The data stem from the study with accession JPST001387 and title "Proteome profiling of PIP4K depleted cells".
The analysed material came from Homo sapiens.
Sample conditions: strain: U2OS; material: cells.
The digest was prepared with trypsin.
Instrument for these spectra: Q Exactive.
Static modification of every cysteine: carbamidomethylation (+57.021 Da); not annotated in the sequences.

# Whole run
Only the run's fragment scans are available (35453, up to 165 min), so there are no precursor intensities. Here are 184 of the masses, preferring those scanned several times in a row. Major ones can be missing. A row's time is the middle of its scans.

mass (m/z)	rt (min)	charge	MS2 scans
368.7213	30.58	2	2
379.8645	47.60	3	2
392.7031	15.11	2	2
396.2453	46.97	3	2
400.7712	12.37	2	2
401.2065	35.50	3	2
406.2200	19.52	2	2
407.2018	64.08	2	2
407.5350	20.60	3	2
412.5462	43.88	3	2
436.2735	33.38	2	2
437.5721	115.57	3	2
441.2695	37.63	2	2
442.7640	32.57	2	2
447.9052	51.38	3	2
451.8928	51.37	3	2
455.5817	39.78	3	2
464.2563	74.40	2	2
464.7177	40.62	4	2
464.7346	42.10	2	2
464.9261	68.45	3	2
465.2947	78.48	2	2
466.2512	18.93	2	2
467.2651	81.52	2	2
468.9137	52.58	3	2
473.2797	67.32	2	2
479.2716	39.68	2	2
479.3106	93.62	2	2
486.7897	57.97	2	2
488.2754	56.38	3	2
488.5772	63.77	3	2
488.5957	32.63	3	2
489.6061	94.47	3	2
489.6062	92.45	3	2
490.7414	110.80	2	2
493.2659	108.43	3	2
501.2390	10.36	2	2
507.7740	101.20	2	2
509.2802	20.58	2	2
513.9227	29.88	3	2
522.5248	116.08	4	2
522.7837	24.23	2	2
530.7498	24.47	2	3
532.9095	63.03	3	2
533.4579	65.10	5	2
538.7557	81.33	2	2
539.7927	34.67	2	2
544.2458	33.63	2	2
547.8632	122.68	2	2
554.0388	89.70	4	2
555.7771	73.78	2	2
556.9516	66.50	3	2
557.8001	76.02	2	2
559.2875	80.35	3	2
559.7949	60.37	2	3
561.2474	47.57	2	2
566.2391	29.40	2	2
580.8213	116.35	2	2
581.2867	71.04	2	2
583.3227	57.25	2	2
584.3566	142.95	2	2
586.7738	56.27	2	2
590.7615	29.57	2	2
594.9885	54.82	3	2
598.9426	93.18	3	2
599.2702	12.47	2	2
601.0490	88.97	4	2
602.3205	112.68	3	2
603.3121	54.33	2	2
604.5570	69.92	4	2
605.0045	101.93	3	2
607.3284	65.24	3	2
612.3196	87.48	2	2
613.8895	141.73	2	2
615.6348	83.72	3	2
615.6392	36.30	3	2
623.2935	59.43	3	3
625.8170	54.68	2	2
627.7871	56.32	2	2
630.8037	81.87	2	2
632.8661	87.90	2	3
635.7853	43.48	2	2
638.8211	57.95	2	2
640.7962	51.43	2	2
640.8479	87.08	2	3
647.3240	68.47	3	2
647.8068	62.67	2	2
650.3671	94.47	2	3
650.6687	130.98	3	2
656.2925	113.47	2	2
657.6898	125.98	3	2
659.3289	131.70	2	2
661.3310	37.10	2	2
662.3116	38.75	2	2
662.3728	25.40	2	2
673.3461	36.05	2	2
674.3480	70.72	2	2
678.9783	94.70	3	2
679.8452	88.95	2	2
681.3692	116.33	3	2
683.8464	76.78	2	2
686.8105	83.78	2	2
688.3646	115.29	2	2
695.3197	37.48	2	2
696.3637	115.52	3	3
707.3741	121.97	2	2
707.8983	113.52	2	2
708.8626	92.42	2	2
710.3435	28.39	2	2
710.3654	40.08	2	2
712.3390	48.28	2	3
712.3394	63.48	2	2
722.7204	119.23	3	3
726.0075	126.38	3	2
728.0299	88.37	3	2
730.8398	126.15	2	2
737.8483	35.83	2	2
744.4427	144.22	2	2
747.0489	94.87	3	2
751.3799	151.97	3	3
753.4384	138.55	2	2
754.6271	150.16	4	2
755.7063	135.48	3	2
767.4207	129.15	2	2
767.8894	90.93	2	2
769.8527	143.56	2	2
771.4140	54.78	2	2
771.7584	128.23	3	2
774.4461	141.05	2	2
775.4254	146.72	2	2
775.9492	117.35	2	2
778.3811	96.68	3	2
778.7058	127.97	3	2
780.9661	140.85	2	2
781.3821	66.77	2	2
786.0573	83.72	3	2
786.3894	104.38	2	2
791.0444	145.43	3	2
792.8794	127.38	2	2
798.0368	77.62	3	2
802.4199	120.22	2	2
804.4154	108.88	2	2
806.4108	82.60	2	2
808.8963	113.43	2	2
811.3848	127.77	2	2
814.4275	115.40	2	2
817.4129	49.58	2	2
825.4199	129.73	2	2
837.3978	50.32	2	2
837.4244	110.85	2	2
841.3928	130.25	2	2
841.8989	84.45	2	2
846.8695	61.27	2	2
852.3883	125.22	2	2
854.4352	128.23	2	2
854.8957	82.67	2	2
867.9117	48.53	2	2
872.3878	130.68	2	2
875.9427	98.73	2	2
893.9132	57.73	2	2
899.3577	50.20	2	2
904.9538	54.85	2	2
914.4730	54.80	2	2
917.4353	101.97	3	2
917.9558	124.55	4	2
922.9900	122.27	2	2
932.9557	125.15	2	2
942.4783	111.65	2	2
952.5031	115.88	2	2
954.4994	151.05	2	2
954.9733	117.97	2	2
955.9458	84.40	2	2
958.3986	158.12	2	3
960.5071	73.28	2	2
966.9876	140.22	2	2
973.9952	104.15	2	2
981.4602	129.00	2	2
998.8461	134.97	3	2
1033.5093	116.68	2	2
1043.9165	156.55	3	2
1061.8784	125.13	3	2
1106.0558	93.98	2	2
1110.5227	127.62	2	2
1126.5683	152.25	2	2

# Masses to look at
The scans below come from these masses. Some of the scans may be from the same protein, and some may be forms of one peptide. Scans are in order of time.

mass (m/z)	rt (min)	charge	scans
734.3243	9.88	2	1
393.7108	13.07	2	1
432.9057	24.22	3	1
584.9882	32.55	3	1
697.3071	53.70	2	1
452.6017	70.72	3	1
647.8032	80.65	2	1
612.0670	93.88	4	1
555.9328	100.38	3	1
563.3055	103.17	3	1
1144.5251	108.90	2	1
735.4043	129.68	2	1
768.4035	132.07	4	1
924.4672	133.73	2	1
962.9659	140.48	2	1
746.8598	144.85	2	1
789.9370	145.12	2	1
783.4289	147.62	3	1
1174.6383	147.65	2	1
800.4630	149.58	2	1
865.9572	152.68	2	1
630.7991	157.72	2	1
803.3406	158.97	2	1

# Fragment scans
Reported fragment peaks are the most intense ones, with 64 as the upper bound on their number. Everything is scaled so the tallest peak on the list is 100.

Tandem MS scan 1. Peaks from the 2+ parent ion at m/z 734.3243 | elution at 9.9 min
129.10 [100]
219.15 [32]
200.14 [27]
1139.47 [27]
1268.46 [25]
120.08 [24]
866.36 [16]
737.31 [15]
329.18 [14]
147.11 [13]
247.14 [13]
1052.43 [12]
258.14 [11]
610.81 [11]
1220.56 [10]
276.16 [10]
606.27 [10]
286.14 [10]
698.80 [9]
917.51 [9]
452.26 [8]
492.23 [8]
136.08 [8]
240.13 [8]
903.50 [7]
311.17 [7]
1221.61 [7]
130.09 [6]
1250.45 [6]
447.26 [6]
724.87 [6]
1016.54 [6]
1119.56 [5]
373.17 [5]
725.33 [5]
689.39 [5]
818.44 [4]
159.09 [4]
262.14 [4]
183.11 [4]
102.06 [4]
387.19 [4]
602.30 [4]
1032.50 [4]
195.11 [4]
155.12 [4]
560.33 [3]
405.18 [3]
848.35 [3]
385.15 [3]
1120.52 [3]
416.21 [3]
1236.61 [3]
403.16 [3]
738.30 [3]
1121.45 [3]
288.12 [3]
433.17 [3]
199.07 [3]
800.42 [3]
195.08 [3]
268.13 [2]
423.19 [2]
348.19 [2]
Leading candidate: AKESWEMNSEEK (confidence 0.99)
Peaks accounted for: immonium E 102.06; y1-H2O 129.10; y1-NH3 130.09; y1 147.11; immonium W 159.09; b2-NH3 183.11; b2 200.14; y2-H2O 258.14; y2 276.16; b3-H2O 311.17; b3 329.18; ESW-H2O internal 385.15; y3-H2O 387.19; ESW internal 403.16; b4 416.21; y4 492.23; y5 606.27; y11++ 698.80; y6 737.31; y7-H2O 848.35; y7 866.36; y8 1052.43; y9-H2O 1121.45; y9 1139.47

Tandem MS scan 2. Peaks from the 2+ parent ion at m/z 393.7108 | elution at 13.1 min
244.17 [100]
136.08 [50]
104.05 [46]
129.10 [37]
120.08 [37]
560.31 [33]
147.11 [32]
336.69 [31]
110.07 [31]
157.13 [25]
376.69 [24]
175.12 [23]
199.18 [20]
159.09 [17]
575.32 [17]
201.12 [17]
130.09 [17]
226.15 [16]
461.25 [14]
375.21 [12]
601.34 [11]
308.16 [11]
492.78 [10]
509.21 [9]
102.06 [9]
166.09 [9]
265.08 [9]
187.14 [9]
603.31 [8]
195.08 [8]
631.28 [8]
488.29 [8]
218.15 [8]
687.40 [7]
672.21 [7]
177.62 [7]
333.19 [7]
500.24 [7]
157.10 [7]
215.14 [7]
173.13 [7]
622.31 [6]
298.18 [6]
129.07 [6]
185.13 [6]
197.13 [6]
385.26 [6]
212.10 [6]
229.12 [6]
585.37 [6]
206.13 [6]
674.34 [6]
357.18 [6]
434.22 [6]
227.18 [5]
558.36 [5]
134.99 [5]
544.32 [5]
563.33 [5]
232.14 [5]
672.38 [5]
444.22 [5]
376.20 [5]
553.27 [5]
Leading candidate: NPSLMPK (confidence 0.99)
Peaks accounted for: immonium M 104.05; y1-H2O 129.10; y1-NH3 130.09; y1 147.11; b2-NH3 195.08; b2 212.10; y2-H2O 226.15; y2 244.17; PSL internal 298.18; y6++ 336.69; y3 375.21; y4 488.29; y5 575.32; y6 672.38

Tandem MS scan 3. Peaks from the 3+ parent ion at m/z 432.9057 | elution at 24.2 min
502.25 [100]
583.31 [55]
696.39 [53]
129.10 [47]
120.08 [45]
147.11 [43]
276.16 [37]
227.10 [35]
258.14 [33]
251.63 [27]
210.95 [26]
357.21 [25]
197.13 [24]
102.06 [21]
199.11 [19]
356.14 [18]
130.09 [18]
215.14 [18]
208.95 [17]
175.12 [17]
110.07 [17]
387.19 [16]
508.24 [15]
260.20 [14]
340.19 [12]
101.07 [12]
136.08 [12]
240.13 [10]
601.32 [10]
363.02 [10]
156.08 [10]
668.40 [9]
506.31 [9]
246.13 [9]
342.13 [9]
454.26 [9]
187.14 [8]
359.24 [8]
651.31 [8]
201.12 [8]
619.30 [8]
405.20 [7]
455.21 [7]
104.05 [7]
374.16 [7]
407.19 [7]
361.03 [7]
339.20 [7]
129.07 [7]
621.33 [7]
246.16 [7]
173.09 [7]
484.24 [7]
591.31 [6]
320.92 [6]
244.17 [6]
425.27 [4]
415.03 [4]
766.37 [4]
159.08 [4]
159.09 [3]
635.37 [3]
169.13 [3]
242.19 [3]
Leading candidate: KLDPEIVPEEK (confidence 0.99)
Peaks accounted for: immonium E 102.06; y1-H2O 129.10; y1-NH3 130.09; y1 147.11; VP-CO internal 169.13; VP internal 197.13; PE-CO internal 199.11; PE internal 227.10; b2 242.19; y4++ 251.63; y2-H2O 258.14; y2 276.16; b3-H2O 339.20; b3-NH3 340.19; DPE internal 342.13; PEE internal 356.14; b3 357.21; y3-H2O 387.19; y3 405.20; b4 454.26; LDPE internal 455.21; y4-H2O 484.24; y4 502.25; b5 583.31; y5 601.32; a6 668.40; b6 696.39

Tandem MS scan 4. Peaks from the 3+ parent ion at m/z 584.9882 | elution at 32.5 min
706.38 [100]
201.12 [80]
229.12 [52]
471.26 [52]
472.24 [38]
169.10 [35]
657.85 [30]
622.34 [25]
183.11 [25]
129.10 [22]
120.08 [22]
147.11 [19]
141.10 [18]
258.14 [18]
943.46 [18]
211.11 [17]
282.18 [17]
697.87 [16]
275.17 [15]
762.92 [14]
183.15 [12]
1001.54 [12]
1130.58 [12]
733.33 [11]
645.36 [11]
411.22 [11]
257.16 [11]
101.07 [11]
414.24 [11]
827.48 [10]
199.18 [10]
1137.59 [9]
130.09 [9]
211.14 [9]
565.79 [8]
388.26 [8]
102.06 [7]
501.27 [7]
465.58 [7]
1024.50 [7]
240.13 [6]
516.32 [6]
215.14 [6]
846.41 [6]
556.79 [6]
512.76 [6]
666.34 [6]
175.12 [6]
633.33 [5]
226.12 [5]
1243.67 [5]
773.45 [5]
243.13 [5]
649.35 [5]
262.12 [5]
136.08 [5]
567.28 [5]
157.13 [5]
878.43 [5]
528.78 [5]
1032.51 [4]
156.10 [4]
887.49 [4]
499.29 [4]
Leading candidate: EVLPALENNKEQIQK (confidence 0.99)
Peaks accounted for: immonium Q 101.07; a1 102.06; y1-H2O 129.10; y1-NH3 130.09; PA-CO internal 141.10; y1 147.11; PA internal 169.10; LP-CO internal 183.15; a2 201.12; b2-H2O 211.11; LP internal 211.14; b2 229.12; y2-H2O 257.16; y2-NH3 258.14; y2 275.17; LPA internal 282.18; y3 388.26; PALE internal 411.22; y12+++ 471.26; y4-NH3 499.29; y8++ 501.27; y4 516.32; y9-H2O++ 556.79; y9++ 565.79; y10++ 622.34; y5 645.36; y11-NH3++ 649.35; y11++ 657.85; y12-NH3++ 697.87; y12++ 706.38; y13++ 762.92; y6 773.45; y7 887.49; y8 1001.54; y9 1130.58; y10 1243.67

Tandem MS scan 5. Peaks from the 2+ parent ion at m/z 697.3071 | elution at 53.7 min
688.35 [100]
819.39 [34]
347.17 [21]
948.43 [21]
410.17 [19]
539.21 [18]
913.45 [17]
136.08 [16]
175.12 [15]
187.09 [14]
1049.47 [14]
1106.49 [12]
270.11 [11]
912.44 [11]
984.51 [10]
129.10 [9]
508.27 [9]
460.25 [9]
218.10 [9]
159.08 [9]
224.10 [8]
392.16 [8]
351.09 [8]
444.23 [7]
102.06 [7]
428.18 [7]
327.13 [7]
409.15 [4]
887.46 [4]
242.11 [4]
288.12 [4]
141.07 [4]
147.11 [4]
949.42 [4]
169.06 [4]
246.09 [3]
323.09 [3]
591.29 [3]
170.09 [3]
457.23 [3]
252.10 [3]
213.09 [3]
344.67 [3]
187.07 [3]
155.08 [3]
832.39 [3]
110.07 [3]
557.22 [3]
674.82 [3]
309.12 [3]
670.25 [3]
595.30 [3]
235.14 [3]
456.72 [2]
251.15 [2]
Leading candidate: EGTGTEMPMIGDR (confidence 0.99)
Peaks accounted for: a1 102.06; a2 159.08; b2-H2O 169.06; y1 175.12; b2 187.07; b3-H2O 270.11; b3 288.12; b4-H2O 327.13; y6++ 344.67; y3 347.17; b5-H2O 428.18; y4 460.25; b6-H2O 557.22; y5 591.29; y6 688.35; y7 819.39; y8 948.43; y9 1049.47; y10 1106.49

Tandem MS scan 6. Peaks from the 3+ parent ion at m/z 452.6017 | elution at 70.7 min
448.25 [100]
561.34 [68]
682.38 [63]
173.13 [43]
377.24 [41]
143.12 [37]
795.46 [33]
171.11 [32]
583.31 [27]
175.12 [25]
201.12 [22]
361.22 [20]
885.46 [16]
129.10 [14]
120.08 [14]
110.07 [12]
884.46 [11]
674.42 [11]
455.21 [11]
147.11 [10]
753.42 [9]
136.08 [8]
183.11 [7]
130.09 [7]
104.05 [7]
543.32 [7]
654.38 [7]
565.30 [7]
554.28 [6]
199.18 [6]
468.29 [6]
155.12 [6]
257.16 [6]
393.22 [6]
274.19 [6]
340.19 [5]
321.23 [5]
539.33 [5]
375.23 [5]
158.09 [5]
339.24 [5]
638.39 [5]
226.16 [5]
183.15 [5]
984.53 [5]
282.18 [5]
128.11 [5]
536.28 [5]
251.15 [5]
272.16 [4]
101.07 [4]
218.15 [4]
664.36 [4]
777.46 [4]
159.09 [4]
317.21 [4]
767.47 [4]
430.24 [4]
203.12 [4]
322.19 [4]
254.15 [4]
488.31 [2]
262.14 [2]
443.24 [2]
Leading candidate: KPIEDVLLSSVR (confidence 0.99)
Peaks accounted for: y1-NH3 158.09; LS-CO internal 173.13; y1 175.12; LS-H2O internal 183.11; LS internal 201.12; b2 226.16; y2-NH3 257.16; y2 274.19; b3-H2O 321.23; b3 339.24; PIE internal 340.19; y3 361.22; y4-H2O 430.24; y4 448.25; PIED internal 455.21; y5-H2O 543.32; PIEDV internal 554.28; y5 561.34; b5-H2O 565.30; b5 583.31; a6 654.38; b6-H2O 664.36; y6 674.42; b6 682.38; a7 767.47; b7 795.46
Probable second peptide in the scan: VAVTVMDVAHLAK, 3+, precursor 451.92. Ions: y1 147.11; b2 171.11; y2 218.15; y4 468.29; y5 539.33; y6 638.39; y7 753.42; y8 884.46

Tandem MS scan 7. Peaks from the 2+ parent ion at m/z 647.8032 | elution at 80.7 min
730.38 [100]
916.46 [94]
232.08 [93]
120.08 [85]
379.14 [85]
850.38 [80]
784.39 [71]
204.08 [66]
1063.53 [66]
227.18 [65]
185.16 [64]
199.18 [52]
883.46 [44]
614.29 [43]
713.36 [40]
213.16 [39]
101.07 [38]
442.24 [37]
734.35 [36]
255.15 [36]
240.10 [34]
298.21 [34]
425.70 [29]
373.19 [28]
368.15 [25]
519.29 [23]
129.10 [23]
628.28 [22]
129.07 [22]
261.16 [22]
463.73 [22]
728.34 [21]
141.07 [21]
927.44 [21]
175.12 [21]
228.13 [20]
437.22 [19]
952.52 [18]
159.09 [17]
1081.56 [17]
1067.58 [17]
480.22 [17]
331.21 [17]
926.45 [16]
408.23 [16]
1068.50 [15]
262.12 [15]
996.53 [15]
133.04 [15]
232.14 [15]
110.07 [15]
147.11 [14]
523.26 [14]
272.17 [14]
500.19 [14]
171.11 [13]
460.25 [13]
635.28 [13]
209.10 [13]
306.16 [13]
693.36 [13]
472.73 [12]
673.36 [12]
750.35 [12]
Leading candidate: CAFWGNVEVGR (confidence 0.99)
Peaks accounted for: immonium F 120.08; a1 133.04; immonium W 159.09; y1 175.12; a2 204.08; b2 232.08; y2 232.14; y3 331.21; b3 379.14; y4-H2O 442.24; y4 460.25; y9-H2O++ 523.26; y6 673.36; y7-NH3 713.36; y7 730.38; y8 916.46; y9 1063.53

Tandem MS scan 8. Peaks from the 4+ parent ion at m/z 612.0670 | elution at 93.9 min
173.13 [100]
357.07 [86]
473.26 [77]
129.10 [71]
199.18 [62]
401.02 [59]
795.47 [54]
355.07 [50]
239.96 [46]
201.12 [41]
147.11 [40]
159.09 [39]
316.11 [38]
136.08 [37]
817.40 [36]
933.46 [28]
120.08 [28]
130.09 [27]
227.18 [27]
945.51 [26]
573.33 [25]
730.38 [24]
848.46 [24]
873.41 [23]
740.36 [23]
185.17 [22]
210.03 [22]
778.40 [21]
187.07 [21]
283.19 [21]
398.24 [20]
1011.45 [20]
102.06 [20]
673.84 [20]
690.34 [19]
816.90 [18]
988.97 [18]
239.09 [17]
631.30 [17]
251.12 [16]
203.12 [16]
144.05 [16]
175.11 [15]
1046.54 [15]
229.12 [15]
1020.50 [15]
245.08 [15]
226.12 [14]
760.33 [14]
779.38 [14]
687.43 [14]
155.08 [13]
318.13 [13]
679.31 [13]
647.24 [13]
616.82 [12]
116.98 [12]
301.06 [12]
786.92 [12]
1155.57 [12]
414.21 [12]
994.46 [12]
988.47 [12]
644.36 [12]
Leading candidate: ILDKCNEIINWLDKNQTAEK (confidence 0.99)
Peaks accounted for: immonium E 102.06; y1-H2O 129.10; y1-NH3 130.09; y1 147.11; immonium W 159.09; a2 199.18; b2 227.18; INW internal 414.21; y10++ 616.82; y11++ 673.84; y6 690.34; y12++ 730.38; y18+++ 740.36; y13-NH3++ 778.40; y13++ 786.92; b7 873.41; y8 933.46; y16++ 988.47; y16++ isotope 988.97; y9 1046.54

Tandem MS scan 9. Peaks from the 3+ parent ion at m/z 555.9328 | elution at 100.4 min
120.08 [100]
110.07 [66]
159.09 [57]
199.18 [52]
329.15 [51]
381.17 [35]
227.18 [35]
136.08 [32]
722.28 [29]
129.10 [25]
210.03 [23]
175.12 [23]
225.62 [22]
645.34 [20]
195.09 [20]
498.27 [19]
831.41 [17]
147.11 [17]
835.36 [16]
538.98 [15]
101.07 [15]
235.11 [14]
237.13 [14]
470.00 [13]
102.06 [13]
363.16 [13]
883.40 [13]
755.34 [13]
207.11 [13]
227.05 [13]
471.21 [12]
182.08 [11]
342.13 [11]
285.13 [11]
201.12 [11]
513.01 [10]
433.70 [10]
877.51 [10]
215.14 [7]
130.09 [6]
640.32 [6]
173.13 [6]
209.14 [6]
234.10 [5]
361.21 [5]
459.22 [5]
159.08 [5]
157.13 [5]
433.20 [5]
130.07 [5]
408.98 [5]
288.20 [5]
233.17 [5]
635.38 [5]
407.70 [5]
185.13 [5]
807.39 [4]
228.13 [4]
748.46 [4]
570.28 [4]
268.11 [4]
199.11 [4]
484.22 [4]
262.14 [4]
Leading candidate: HGWPEDIWFHVDK (confidence 0.99)
Peaks accounted for: immonium E 102.06; immonium H 110.07; immonium F 120.08; y1-H2O 129.10; y1-NH3 130.09; y1 147.11; immonium W 159.09; b3-H2O++ 182.08; b2 195.09; HV-CO internal 209.14; HV internal 237.13; y2 262.14; FH internal 285.13; PED internal 342.13; y3 361.21; b3-H2O 363.16; b3 381.17; y6-NH3++ 407.70; WFH internal 471.21; y4 498.27; WFHV internal 570.28; y5 645.34; b6 722.28; y6 831.41

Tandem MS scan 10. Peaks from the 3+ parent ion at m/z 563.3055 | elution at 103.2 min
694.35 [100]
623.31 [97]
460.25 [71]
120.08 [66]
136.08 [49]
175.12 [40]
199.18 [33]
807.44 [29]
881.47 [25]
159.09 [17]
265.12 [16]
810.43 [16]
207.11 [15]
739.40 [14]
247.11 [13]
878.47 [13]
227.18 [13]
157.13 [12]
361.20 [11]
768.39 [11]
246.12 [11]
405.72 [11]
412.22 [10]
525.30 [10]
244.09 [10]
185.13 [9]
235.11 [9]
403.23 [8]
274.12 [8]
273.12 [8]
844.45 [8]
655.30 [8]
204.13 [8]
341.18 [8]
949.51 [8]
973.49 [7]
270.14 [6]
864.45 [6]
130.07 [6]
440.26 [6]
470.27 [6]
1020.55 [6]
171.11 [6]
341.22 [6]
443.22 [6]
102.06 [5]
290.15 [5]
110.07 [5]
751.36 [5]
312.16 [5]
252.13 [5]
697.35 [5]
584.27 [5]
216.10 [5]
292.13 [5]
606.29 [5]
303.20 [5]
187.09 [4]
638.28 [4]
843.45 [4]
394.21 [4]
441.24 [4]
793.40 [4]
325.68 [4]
Leading candidate: IINEPTAAAIAYGLDR (confidence 0.99)
Peaks accounted for: immonium E 102.06; immonium Y 136.08; AI-CO internal 157.13; GL internal 171.11; y1 175.12; AI internal 185.13; a2 199.18; AY-CO internal 207.11; NE-CO internal 216.10; b2 227.18; AY internal 235.11; NE internal 244.09; PTA-H2O internal 252.13; PTA internal 270.14; y2-NH3 273.12; y2 290.15; AYG internal 292.13; y5++ 312.16; PTAA internal 341.18; b3 341.22; y3 403.23; PTAAA internal 412.22; y4-NH3 443.22; y4 460.25; b4 470.27; PTAAAI internal 525.30; y5-NH3 606.29; y5 623.31; y6 694.35; b7 739.40; b8-NH3 793.40; y7 807.44; b8 810.43; parent++ 844.45; b9-NH3 864.45; y8 878.47; b9 881.47; y9 949.51; y10 1020.55

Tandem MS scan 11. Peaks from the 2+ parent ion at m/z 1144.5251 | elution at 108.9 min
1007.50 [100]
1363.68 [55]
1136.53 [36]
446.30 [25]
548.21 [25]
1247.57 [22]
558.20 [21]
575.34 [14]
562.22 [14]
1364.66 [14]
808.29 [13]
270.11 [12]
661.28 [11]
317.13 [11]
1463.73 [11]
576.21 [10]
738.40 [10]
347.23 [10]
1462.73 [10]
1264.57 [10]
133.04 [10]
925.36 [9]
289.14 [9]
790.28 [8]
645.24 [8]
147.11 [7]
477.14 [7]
Leading candidate: DGSCGVSYVVQEPGDYEVSIK (confidence 0.99)
Peaks accounted for: immonium C(cam) 133.04; y1 147.11; PGD internal 270.11; CGV internal 317.13; y3 347.23; y4 446.30; b5 477.14; a6 548.21; b6-H2O 558.20; PGDYE internal 562.22; y5 575.34; b6 576.21; b7-H2O 645.24; PGDYEV internal 661.28; y6 738.40; b8-H2O 808.29; b9 925.36; y9 1007.50; y10 1136.53; y11-NH3 1247.57; y12 1363.68; y13 1462.73; y13 isotope 1463.73

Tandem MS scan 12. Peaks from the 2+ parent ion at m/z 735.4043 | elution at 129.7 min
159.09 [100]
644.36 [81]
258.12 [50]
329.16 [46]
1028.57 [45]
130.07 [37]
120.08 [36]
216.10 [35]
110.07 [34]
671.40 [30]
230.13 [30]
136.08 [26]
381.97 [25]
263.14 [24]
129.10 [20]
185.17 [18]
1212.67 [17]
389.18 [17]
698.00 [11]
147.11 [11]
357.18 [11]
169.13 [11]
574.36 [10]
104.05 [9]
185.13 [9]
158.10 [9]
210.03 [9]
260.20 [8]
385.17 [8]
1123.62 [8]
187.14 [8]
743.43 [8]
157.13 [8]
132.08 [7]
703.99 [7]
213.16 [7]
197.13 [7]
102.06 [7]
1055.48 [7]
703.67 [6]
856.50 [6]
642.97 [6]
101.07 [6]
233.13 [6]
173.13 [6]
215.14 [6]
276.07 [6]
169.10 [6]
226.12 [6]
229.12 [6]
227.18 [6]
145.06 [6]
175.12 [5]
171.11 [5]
Leading candidate: WAALGDLVPSAELK (confidence 0.99)
Peaks accounted for: immonium E 102.06; y1-H2O 129.10; y1 147.11; AL-CO internal 157.13; immonium W 159.09; VP-CO internal 169.13; LG internal 171.11; AL internal 185.13; LV-CO internal 185.17; VP internal 197.13; LV internal 213.16; DL internal 229.12; a2 230.13; b2 258.12; y2 260.20; b3 329.16; ALGD internal 357.18; PSAE internal 385.17; y6 644.36; y7 743.43; y10 1028.57; y12 1212.67

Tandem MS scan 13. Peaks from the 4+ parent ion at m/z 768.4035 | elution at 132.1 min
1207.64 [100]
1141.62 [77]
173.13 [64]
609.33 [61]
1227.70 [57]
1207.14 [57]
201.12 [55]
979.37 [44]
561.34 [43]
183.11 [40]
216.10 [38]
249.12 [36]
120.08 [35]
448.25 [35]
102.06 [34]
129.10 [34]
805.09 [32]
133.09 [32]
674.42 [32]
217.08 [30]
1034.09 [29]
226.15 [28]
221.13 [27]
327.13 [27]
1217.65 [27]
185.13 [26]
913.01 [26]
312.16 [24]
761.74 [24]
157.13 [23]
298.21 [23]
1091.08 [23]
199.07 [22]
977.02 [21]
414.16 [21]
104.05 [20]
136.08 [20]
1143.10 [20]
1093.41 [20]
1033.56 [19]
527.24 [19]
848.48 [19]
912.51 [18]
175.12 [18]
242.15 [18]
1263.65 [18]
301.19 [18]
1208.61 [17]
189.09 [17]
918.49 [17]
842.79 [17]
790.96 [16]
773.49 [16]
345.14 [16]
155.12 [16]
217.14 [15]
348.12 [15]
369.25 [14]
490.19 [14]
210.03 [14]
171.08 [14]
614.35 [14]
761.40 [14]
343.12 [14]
Compared with scan 6, the neutral mass is about 1714.80 Da heavier. Recurring here: that scan's y1, y4, y5 and y6.
Leading candidate: LSESGAIMTDLEENPKKPIEDVLLSSVR (confidence 0.99)
Peaks accounted for: immonium E 102.06; immonium M 104.05; AI-CO internal 157.13; a2 173.13; y1 175.12; b2-H2O 183.11; AI internal 185.13; SE-CO internal 189.09; SE-H2O internal 199.07; b2 201.12; SGA internal 216.10; SE internal 217.08; PK internal 226.15; GAI internal 242.15; b3-H2O 312.16; ESGA internal 345.14; MTD internal 348.12; y4 448.25; b6-H2O 527.24; y5 561.34; y11++ 614.35; y6 674.42; y20+++ 761.40; y20+++ isotope 761.74; y7 773.49; y14++ 790.96; y21+++ 805.09; y22+++ 842.79; y16++ 912.51; y16++ isotope 913.01; y17++ 977.02; y18++ 1033.56; y19++ 1091.08; y20++ 1141.62; y21++ 1207.14; y21++ isotope 1207.64; y11 1227.70

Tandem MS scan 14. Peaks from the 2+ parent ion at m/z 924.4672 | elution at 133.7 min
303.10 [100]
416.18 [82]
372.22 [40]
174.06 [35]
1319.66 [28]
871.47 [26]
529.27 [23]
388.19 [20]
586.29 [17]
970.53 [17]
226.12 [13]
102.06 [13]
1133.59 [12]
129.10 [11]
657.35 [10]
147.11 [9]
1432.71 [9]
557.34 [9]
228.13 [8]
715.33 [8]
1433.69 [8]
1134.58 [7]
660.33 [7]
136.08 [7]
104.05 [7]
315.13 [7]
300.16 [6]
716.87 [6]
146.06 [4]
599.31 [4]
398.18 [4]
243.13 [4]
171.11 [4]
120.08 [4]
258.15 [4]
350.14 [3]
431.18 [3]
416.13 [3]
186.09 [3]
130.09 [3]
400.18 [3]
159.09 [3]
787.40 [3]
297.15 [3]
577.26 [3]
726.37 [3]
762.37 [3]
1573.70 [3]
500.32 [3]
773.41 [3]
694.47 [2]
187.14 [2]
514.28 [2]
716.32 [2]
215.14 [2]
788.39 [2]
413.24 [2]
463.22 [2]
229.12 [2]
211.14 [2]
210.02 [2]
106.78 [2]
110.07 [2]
Leading candidate: [Acetyl]-MELLGEYVGQEGKPQK (confidence 0.99)
Peaks accounted for: immonium E 102.06; immonium M 104.05; y1-H2O 129.10; y1-NH3 130.09; immonium Y 136.08; a1 146.06; y1 147.11; LG internal 171.11; b1 174.06; GQ internal 186.09; EL-CO internal 215.14; PQ internal 226.12; EL internal 243.13; y2-NH3 258.15; LGE internal 300.16; b2 303.10; GQE internal 315.13; GEY internal 350.14; y3 372.22; a3 388.19; b3-H2O 398.18; ELLG internal 413.24; b3 416.18; LGEY internal 463.22; y4 500.32; b4 529.27; y5 557.34; b5 586.29; y12++ 660.33; b6 715.33; y13++ 716.87; y14++ 773.41; y8 871.47; y9 970.53; y10 1133.59; y12 1319.66; y13 1432.71

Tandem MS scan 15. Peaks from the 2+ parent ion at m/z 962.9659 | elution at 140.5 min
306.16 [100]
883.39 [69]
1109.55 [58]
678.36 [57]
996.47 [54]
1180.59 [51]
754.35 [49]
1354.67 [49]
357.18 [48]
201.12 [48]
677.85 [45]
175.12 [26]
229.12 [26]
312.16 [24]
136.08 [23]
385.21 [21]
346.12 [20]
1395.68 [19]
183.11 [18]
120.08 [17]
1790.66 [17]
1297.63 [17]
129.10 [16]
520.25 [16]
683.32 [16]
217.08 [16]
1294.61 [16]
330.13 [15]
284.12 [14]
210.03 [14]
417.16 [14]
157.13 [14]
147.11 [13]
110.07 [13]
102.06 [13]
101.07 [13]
Leading candidate: LSEEASQALIEAYVDMR (confidence 0.99)
Peaks accounted for: immonium Q 101.07; immonium E 102.06; immonium Y 136.08; y1 175.12; b2-H2O 183.11; b2 201.12; SE internal 217.08; y2 306.16; b3-H2O 312.16; EEA internal 330.13; SEE internal 346.12; SEEA internal 417.16; y4 520.25; y5 683.32; y6 754.35; y7 883.39; y8 996.47; y9 1109.55; y10 1180.59; y12 1395.68

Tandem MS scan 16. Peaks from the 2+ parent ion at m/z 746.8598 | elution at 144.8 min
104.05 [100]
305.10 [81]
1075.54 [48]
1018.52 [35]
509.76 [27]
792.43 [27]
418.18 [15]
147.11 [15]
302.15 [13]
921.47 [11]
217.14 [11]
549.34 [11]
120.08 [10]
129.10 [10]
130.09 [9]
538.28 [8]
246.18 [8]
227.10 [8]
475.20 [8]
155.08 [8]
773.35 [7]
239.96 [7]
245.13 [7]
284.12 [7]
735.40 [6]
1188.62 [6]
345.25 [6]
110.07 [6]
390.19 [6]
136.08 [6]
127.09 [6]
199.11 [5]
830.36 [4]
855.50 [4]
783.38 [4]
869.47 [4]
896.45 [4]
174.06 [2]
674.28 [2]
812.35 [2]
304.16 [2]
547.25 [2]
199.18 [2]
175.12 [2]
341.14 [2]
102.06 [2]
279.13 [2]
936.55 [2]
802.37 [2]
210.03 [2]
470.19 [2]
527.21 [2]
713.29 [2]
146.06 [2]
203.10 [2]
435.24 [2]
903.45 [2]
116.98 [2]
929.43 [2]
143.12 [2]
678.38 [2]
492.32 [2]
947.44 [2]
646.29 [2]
Leading candidate: [Acetyl]-MMLGPEGGEGFVVK (confidence 0.99)
Peaks accounted for: immonium E 102.06; immonium M 104.05; immonium F 120.08; GP-CO internal 127.09; y1-H2O 129.10; y1-NH3 130.09; a1 146.06; y1 147.11; GP internal 155.08; b1 174.06; PE-CO internal 199.11; ML-CO internal 217.14; PE internal 227.10; ML internal 245.13; y2 246.18; GPE internal 284.12; MLG internal 302.15; GFV internal 304.16; b2 305.10; GPEG internal 341.14; y3 345.25; a3 390.19; b3 418.18; PEGGE internal 470.19; b4 475.20; y4 492.32; y10++ 509.76; PEGGEG internal 527.21; y11++ 538.28; y5 549.34; y6 678.38; y7 735.40; y8 792.43; y9-H2O 903.45; y9 921.47; y10 1018.52; y11 1075.54; y12 1188.62

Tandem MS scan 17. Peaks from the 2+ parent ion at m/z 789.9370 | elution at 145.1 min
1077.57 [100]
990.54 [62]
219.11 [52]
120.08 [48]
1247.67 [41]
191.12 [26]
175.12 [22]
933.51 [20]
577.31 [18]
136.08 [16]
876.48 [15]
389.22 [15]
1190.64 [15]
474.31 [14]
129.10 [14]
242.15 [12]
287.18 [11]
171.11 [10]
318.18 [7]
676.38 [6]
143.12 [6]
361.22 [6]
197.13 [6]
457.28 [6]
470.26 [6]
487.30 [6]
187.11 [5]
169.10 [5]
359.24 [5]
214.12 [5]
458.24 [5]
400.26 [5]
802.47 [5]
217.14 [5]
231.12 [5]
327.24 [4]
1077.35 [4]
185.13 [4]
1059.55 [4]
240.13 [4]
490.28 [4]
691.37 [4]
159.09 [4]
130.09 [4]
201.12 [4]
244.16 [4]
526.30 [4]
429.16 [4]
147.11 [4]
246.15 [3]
Leading candidate: FALGLSGGSLVSMLAR (confidence 0.99)
Peaks accounted for: immonium F 120.08; LG-CO internal 143.12; VS-H2O internal 169.10; LG internal 171.11; y1 175.12; AL internal 185.13; VS internal 187.11; a2 191.12; LS internal 201.12; b2 219.11; ALG internal 242.15; y2 246.15; y3 359.24; a4 361.22; b4 389.22; y4 490.28; y5 577.31; y6 676.38; y8 876.48; y9 933.51; y10 990.54; y11-H2O 1059.55; y11 1077.57; y12 1190.64; y13 1247.67

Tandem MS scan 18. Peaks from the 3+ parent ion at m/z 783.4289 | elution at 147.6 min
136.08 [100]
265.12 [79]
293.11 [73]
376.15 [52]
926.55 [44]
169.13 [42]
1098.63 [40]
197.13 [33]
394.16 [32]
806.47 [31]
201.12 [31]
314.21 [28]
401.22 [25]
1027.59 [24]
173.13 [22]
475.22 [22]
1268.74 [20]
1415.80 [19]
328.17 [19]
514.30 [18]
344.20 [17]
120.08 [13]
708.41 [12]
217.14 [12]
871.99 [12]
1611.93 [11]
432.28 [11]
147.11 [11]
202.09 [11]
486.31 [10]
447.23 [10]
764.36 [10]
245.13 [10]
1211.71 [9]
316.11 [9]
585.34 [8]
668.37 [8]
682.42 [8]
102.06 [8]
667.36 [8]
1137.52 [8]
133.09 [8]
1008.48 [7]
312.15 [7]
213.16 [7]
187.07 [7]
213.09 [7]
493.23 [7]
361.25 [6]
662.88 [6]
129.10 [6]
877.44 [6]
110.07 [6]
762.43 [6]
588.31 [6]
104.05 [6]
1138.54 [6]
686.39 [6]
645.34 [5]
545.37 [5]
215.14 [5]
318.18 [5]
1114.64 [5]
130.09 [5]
Leading candidate: YETVIMPVFGIATPFHIATIK (confidence 0.99)
Peaks accounted for: immonium E 102.06; immonium M 104.05; immonium H 110.07; immonium F 120.08; y1-H2O 129.10; y1-NH3 130.09; immonium Y 136.08; y1 147.11; PV-CO internal 169.13; TV-CO internal 173.13; PV internal 197.13; TV internal 201.12; VI internal 213.16; TI internal 215.14; IM-CO internal 217.14; IM internal 245.13; a2 265.12; b2 293.11; TVI internal 314.21; FGI internal 318.18; MPV internal 328.17; PVF internal 344.20; y3 361.25; b3-H2O 376.15; b3 394.16; PVFG internal 401.22; y4 432.28; b4-H2O 475.22; b4 493.23; y9++ 514.30; y5 545.37; PVFGIA internal 585.34; b5-H2O 588.31; PFHIAT internal 667.36; y6 682.42; y13++ 708.41; y15++ 806.47; y16++ 871.99; y8 926.55; y9 1027.59; y10 1098.63; y11 1211.71; y12 1268.74; y13 1415.80; y15 1611.93

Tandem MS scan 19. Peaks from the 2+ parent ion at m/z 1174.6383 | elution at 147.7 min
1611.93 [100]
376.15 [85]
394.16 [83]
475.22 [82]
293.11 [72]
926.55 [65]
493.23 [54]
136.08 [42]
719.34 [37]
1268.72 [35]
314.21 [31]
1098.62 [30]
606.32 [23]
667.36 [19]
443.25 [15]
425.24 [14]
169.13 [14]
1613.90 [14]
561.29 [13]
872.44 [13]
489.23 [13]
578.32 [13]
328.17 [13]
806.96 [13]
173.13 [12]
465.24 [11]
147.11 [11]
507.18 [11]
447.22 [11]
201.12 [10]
Same neutral mass as scan 18, in a different charge state and at about the same time. Shared peaks include that scan's b2, b3, b4, y1, y8, y10, y12 and y15.
Leading candidate: YETVIMPVFGIATPFHIATIK (confidence 0.90)
Peaks accounted for: immonium Y 136.08; y1 147.11; TV-CO internal 173.13; TV internal 201.12; b2 293.11; TVI internal 314.21; MPV internal 328.17; b3-H2O 376.15; b3 394.16; ETVI internal 443.25; a4 465.24; b4-H2O 475.22; b4 493.23; b5 606.32; b6-H2O 719.34; y8 926.55; y10 1098.62; y12 1268.72; y15 1611.93

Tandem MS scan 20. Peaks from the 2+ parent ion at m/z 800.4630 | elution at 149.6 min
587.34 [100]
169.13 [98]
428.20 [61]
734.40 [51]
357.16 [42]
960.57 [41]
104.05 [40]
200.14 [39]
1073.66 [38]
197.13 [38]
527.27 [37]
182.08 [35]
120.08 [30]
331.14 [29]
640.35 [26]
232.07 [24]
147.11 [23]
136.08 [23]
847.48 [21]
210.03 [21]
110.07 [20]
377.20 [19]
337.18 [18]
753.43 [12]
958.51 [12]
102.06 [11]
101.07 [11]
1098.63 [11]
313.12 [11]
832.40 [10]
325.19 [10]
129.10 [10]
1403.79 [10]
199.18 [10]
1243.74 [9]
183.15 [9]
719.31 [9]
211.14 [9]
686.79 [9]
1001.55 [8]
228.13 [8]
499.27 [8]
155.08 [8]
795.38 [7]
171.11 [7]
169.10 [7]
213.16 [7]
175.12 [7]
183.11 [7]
Leading candidate: PVCAVLLLFPITEK (confidence 0.90)
Peaks accounted for: immonium E 102.06; immonium F 120.08; y1-H2O 129.10; y1 147.11; a2 169.13; AV internal 171.11; PI-CO internal 183.15; b2 197.13; PI internal 211.14; VL internal 213.16; CA internal 232.07; VCA internal 331.14; b3 357.16; y3 377.20; b4 428.20; a5 499.27; b5 527.27; y5 587.34; b6 640.35; y6 734.40; b7 753.43; y7 847.48; y8 960.57; y9 1073.66; y11 1243.74; y12 1403.79

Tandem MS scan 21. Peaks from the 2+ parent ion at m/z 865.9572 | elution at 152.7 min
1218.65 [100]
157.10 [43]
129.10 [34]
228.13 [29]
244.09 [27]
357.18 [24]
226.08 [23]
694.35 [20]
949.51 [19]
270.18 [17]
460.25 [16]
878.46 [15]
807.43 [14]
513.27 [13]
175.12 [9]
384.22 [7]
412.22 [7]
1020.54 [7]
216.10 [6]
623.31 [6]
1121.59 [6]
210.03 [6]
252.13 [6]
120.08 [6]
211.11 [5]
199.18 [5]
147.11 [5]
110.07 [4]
Relative to scan 10, the neutral mass is about 43.01 Da heavier. Recurring here: that scan's y1, y4, y5, y6, y7, y8, y9 and y10. Moved by the same mass: that scan's b2 to 270.18, b3 to 384.22, b4 to 513.27.
Leading candidate: [Carbamyl]-IINEPTAAAIAYGLDR (confidence 0.90)
Peaks accounted for: a1 129.10; b1 157.10; y1 175.12; NE-CO internal 216.10; NE-H2O internal 226.08; IN internal 228.13; NE internal 244.09; b2 270.18; INE internal 357.18; b3 384.22; PTAAA internal 412.22; y4 460.25; b4 513.27; y5 623.31; y6 694.35; y7 807.43; y8 878.46; y9 949.51; y10 1020.54; y11 1121.59; y12 1218.65

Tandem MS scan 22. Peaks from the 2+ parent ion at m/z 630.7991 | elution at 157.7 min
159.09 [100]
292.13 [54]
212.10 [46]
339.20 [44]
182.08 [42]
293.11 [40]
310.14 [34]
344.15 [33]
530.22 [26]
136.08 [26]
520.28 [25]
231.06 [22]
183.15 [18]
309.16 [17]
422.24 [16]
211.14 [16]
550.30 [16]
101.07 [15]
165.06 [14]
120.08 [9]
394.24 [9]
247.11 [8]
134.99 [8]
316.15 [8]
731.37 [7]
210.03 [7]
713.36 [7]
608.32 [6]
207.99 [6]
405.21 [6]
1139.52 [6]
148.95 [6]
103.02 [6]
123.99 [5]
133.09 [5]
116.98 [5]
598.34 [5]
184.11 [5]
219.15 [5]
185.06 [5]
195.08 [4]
Leading candidate: DDIWPNPLQY (confidence 0.75); alternatively DDLWPNPLQY (confidence 0.25)
Peaks accounted for under the best match: immonium Q 101.07; immonium Y 136.08; immonium W 159.09; y1 182.08; PL-CO internal 183.15; PN-CO internal 184.11; PL internal 211.14; PN internal 212.10; b2 231.06; y2-H2O 292.13; y2-NH3 293.11; PNP internal 309.16; y2 310.14; a3 316.15; PLQ internal 339.20; b3 344.15; y3-H2O 405.21; PNPL internal 422.24; y4 520.28; b4 530.22; PNPLQ internal 550.30; y6 731.37

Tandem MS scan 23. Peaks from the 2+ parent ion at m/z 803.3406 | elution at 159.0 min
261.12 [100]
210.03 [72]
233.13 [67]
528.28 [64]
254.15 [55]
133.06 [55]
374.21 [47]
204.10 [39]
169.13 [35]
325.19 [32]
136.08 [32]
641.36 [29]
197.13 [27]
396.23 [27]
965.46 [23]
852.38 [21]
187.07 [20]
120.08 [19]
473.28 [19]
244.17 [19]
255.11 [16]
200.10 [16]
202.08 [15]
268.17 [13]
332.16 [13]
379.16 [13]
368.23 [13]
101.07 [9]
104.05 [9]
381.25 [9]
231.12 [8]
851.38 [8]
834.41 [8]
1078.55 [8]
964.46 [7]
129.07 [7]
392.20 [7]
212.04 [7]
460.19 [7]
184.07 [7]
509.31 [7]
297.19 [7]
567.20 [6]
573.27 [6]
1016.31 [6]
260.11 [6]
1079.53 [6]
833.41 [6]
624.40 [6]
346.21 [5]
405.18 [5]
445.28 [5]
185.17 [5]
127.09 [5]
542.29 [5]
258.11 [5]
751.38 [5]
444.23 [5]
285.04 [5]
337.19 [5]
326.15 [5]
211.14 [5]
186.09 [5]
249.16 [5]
Leading candidate: not identified

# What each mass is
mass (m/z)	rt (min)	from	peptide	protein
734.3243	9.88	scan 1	AKESWEMNSEEK	FKBP4
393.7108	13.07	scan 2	NPSLMPK	SUPT16H
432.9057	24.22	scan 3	KLDPEIVPEEK	RNMT
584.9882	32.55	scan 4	EVLPALENNKEQIQK	PFDN2
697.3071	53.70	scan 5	EGTGTEMPMIGDR	FKBP4
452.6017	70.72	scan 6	KPIEDVLLSSVR	PDCL3
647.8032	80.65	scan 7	CAFWGNVEVGR	FDXR
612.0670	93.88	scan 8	ILDKCNEIINWLDKNQTAEK	HSPA8
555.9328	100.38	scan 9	HGWPEDIWFHVDK	CCDC25
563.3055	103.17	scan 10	IINEPTAAAIAYGLDR	HSPA1A (or a close relative)
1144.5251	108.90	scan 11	DGSCGVSYVVQEPGDYEVSIK	FLNC
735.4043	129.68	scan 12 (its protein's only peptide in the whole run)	WAALGDLVPSAELK	TBC1D2 (rests on one peptide)
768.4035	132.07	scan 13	LSESGAIMTDLEENPKKPIEDVLLSSVR	PDCL3
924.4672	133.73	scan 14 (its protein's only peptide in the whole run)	[Acetyl]-MELLGEYVGQEGKPQK	GON7 (rests on one peptide)
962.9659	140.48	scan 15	LSEEASQALIEAYVDMR	MCM4
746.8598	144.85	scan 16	[Acetyl]-MMLGPEGGEGFVVK	HNRNPF
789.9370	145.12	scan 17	FALGLSGGSLVSMLAR	PGLS
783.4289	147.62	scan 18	YETVIMPVFGIATPFHIATIK	SUPT16H
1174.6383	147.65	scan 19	YETVIMPVFGIATPFHIATIK	SUPT16H
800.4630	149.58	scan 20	PVCAVLLLFPITEK	-
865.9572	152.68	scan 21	[Carbamyl]-IINEPTAAAIAYGLDR	HSPA1A (or a close relative)
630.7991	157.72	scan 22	DDIWPNPLQY (I or L uncertain)	SET (or a close relative)
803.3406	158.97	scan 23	unknown	-

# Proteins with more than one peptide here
- Scans 1 and 5: 2 peptides of Peptidyl-prolyl cis-trans isomerase FKBP4 (FKBP4, Q02790). These scans cover residues 40-52 and 255-266 of its 459 residues.
- Scans 2, 18 and 19: 2 peptides of FACT complex subunit SPT16 (SUPT16H, Q9Y5B9). These scans cover residues 514-520 and 535-555 of its 1047 residues.
- Scans 6 and 13: 2 peptides of Phosducin-like protein 3 (PDCL3, Q9H2J4). These scans cover residues 198-225 of its 239 residues.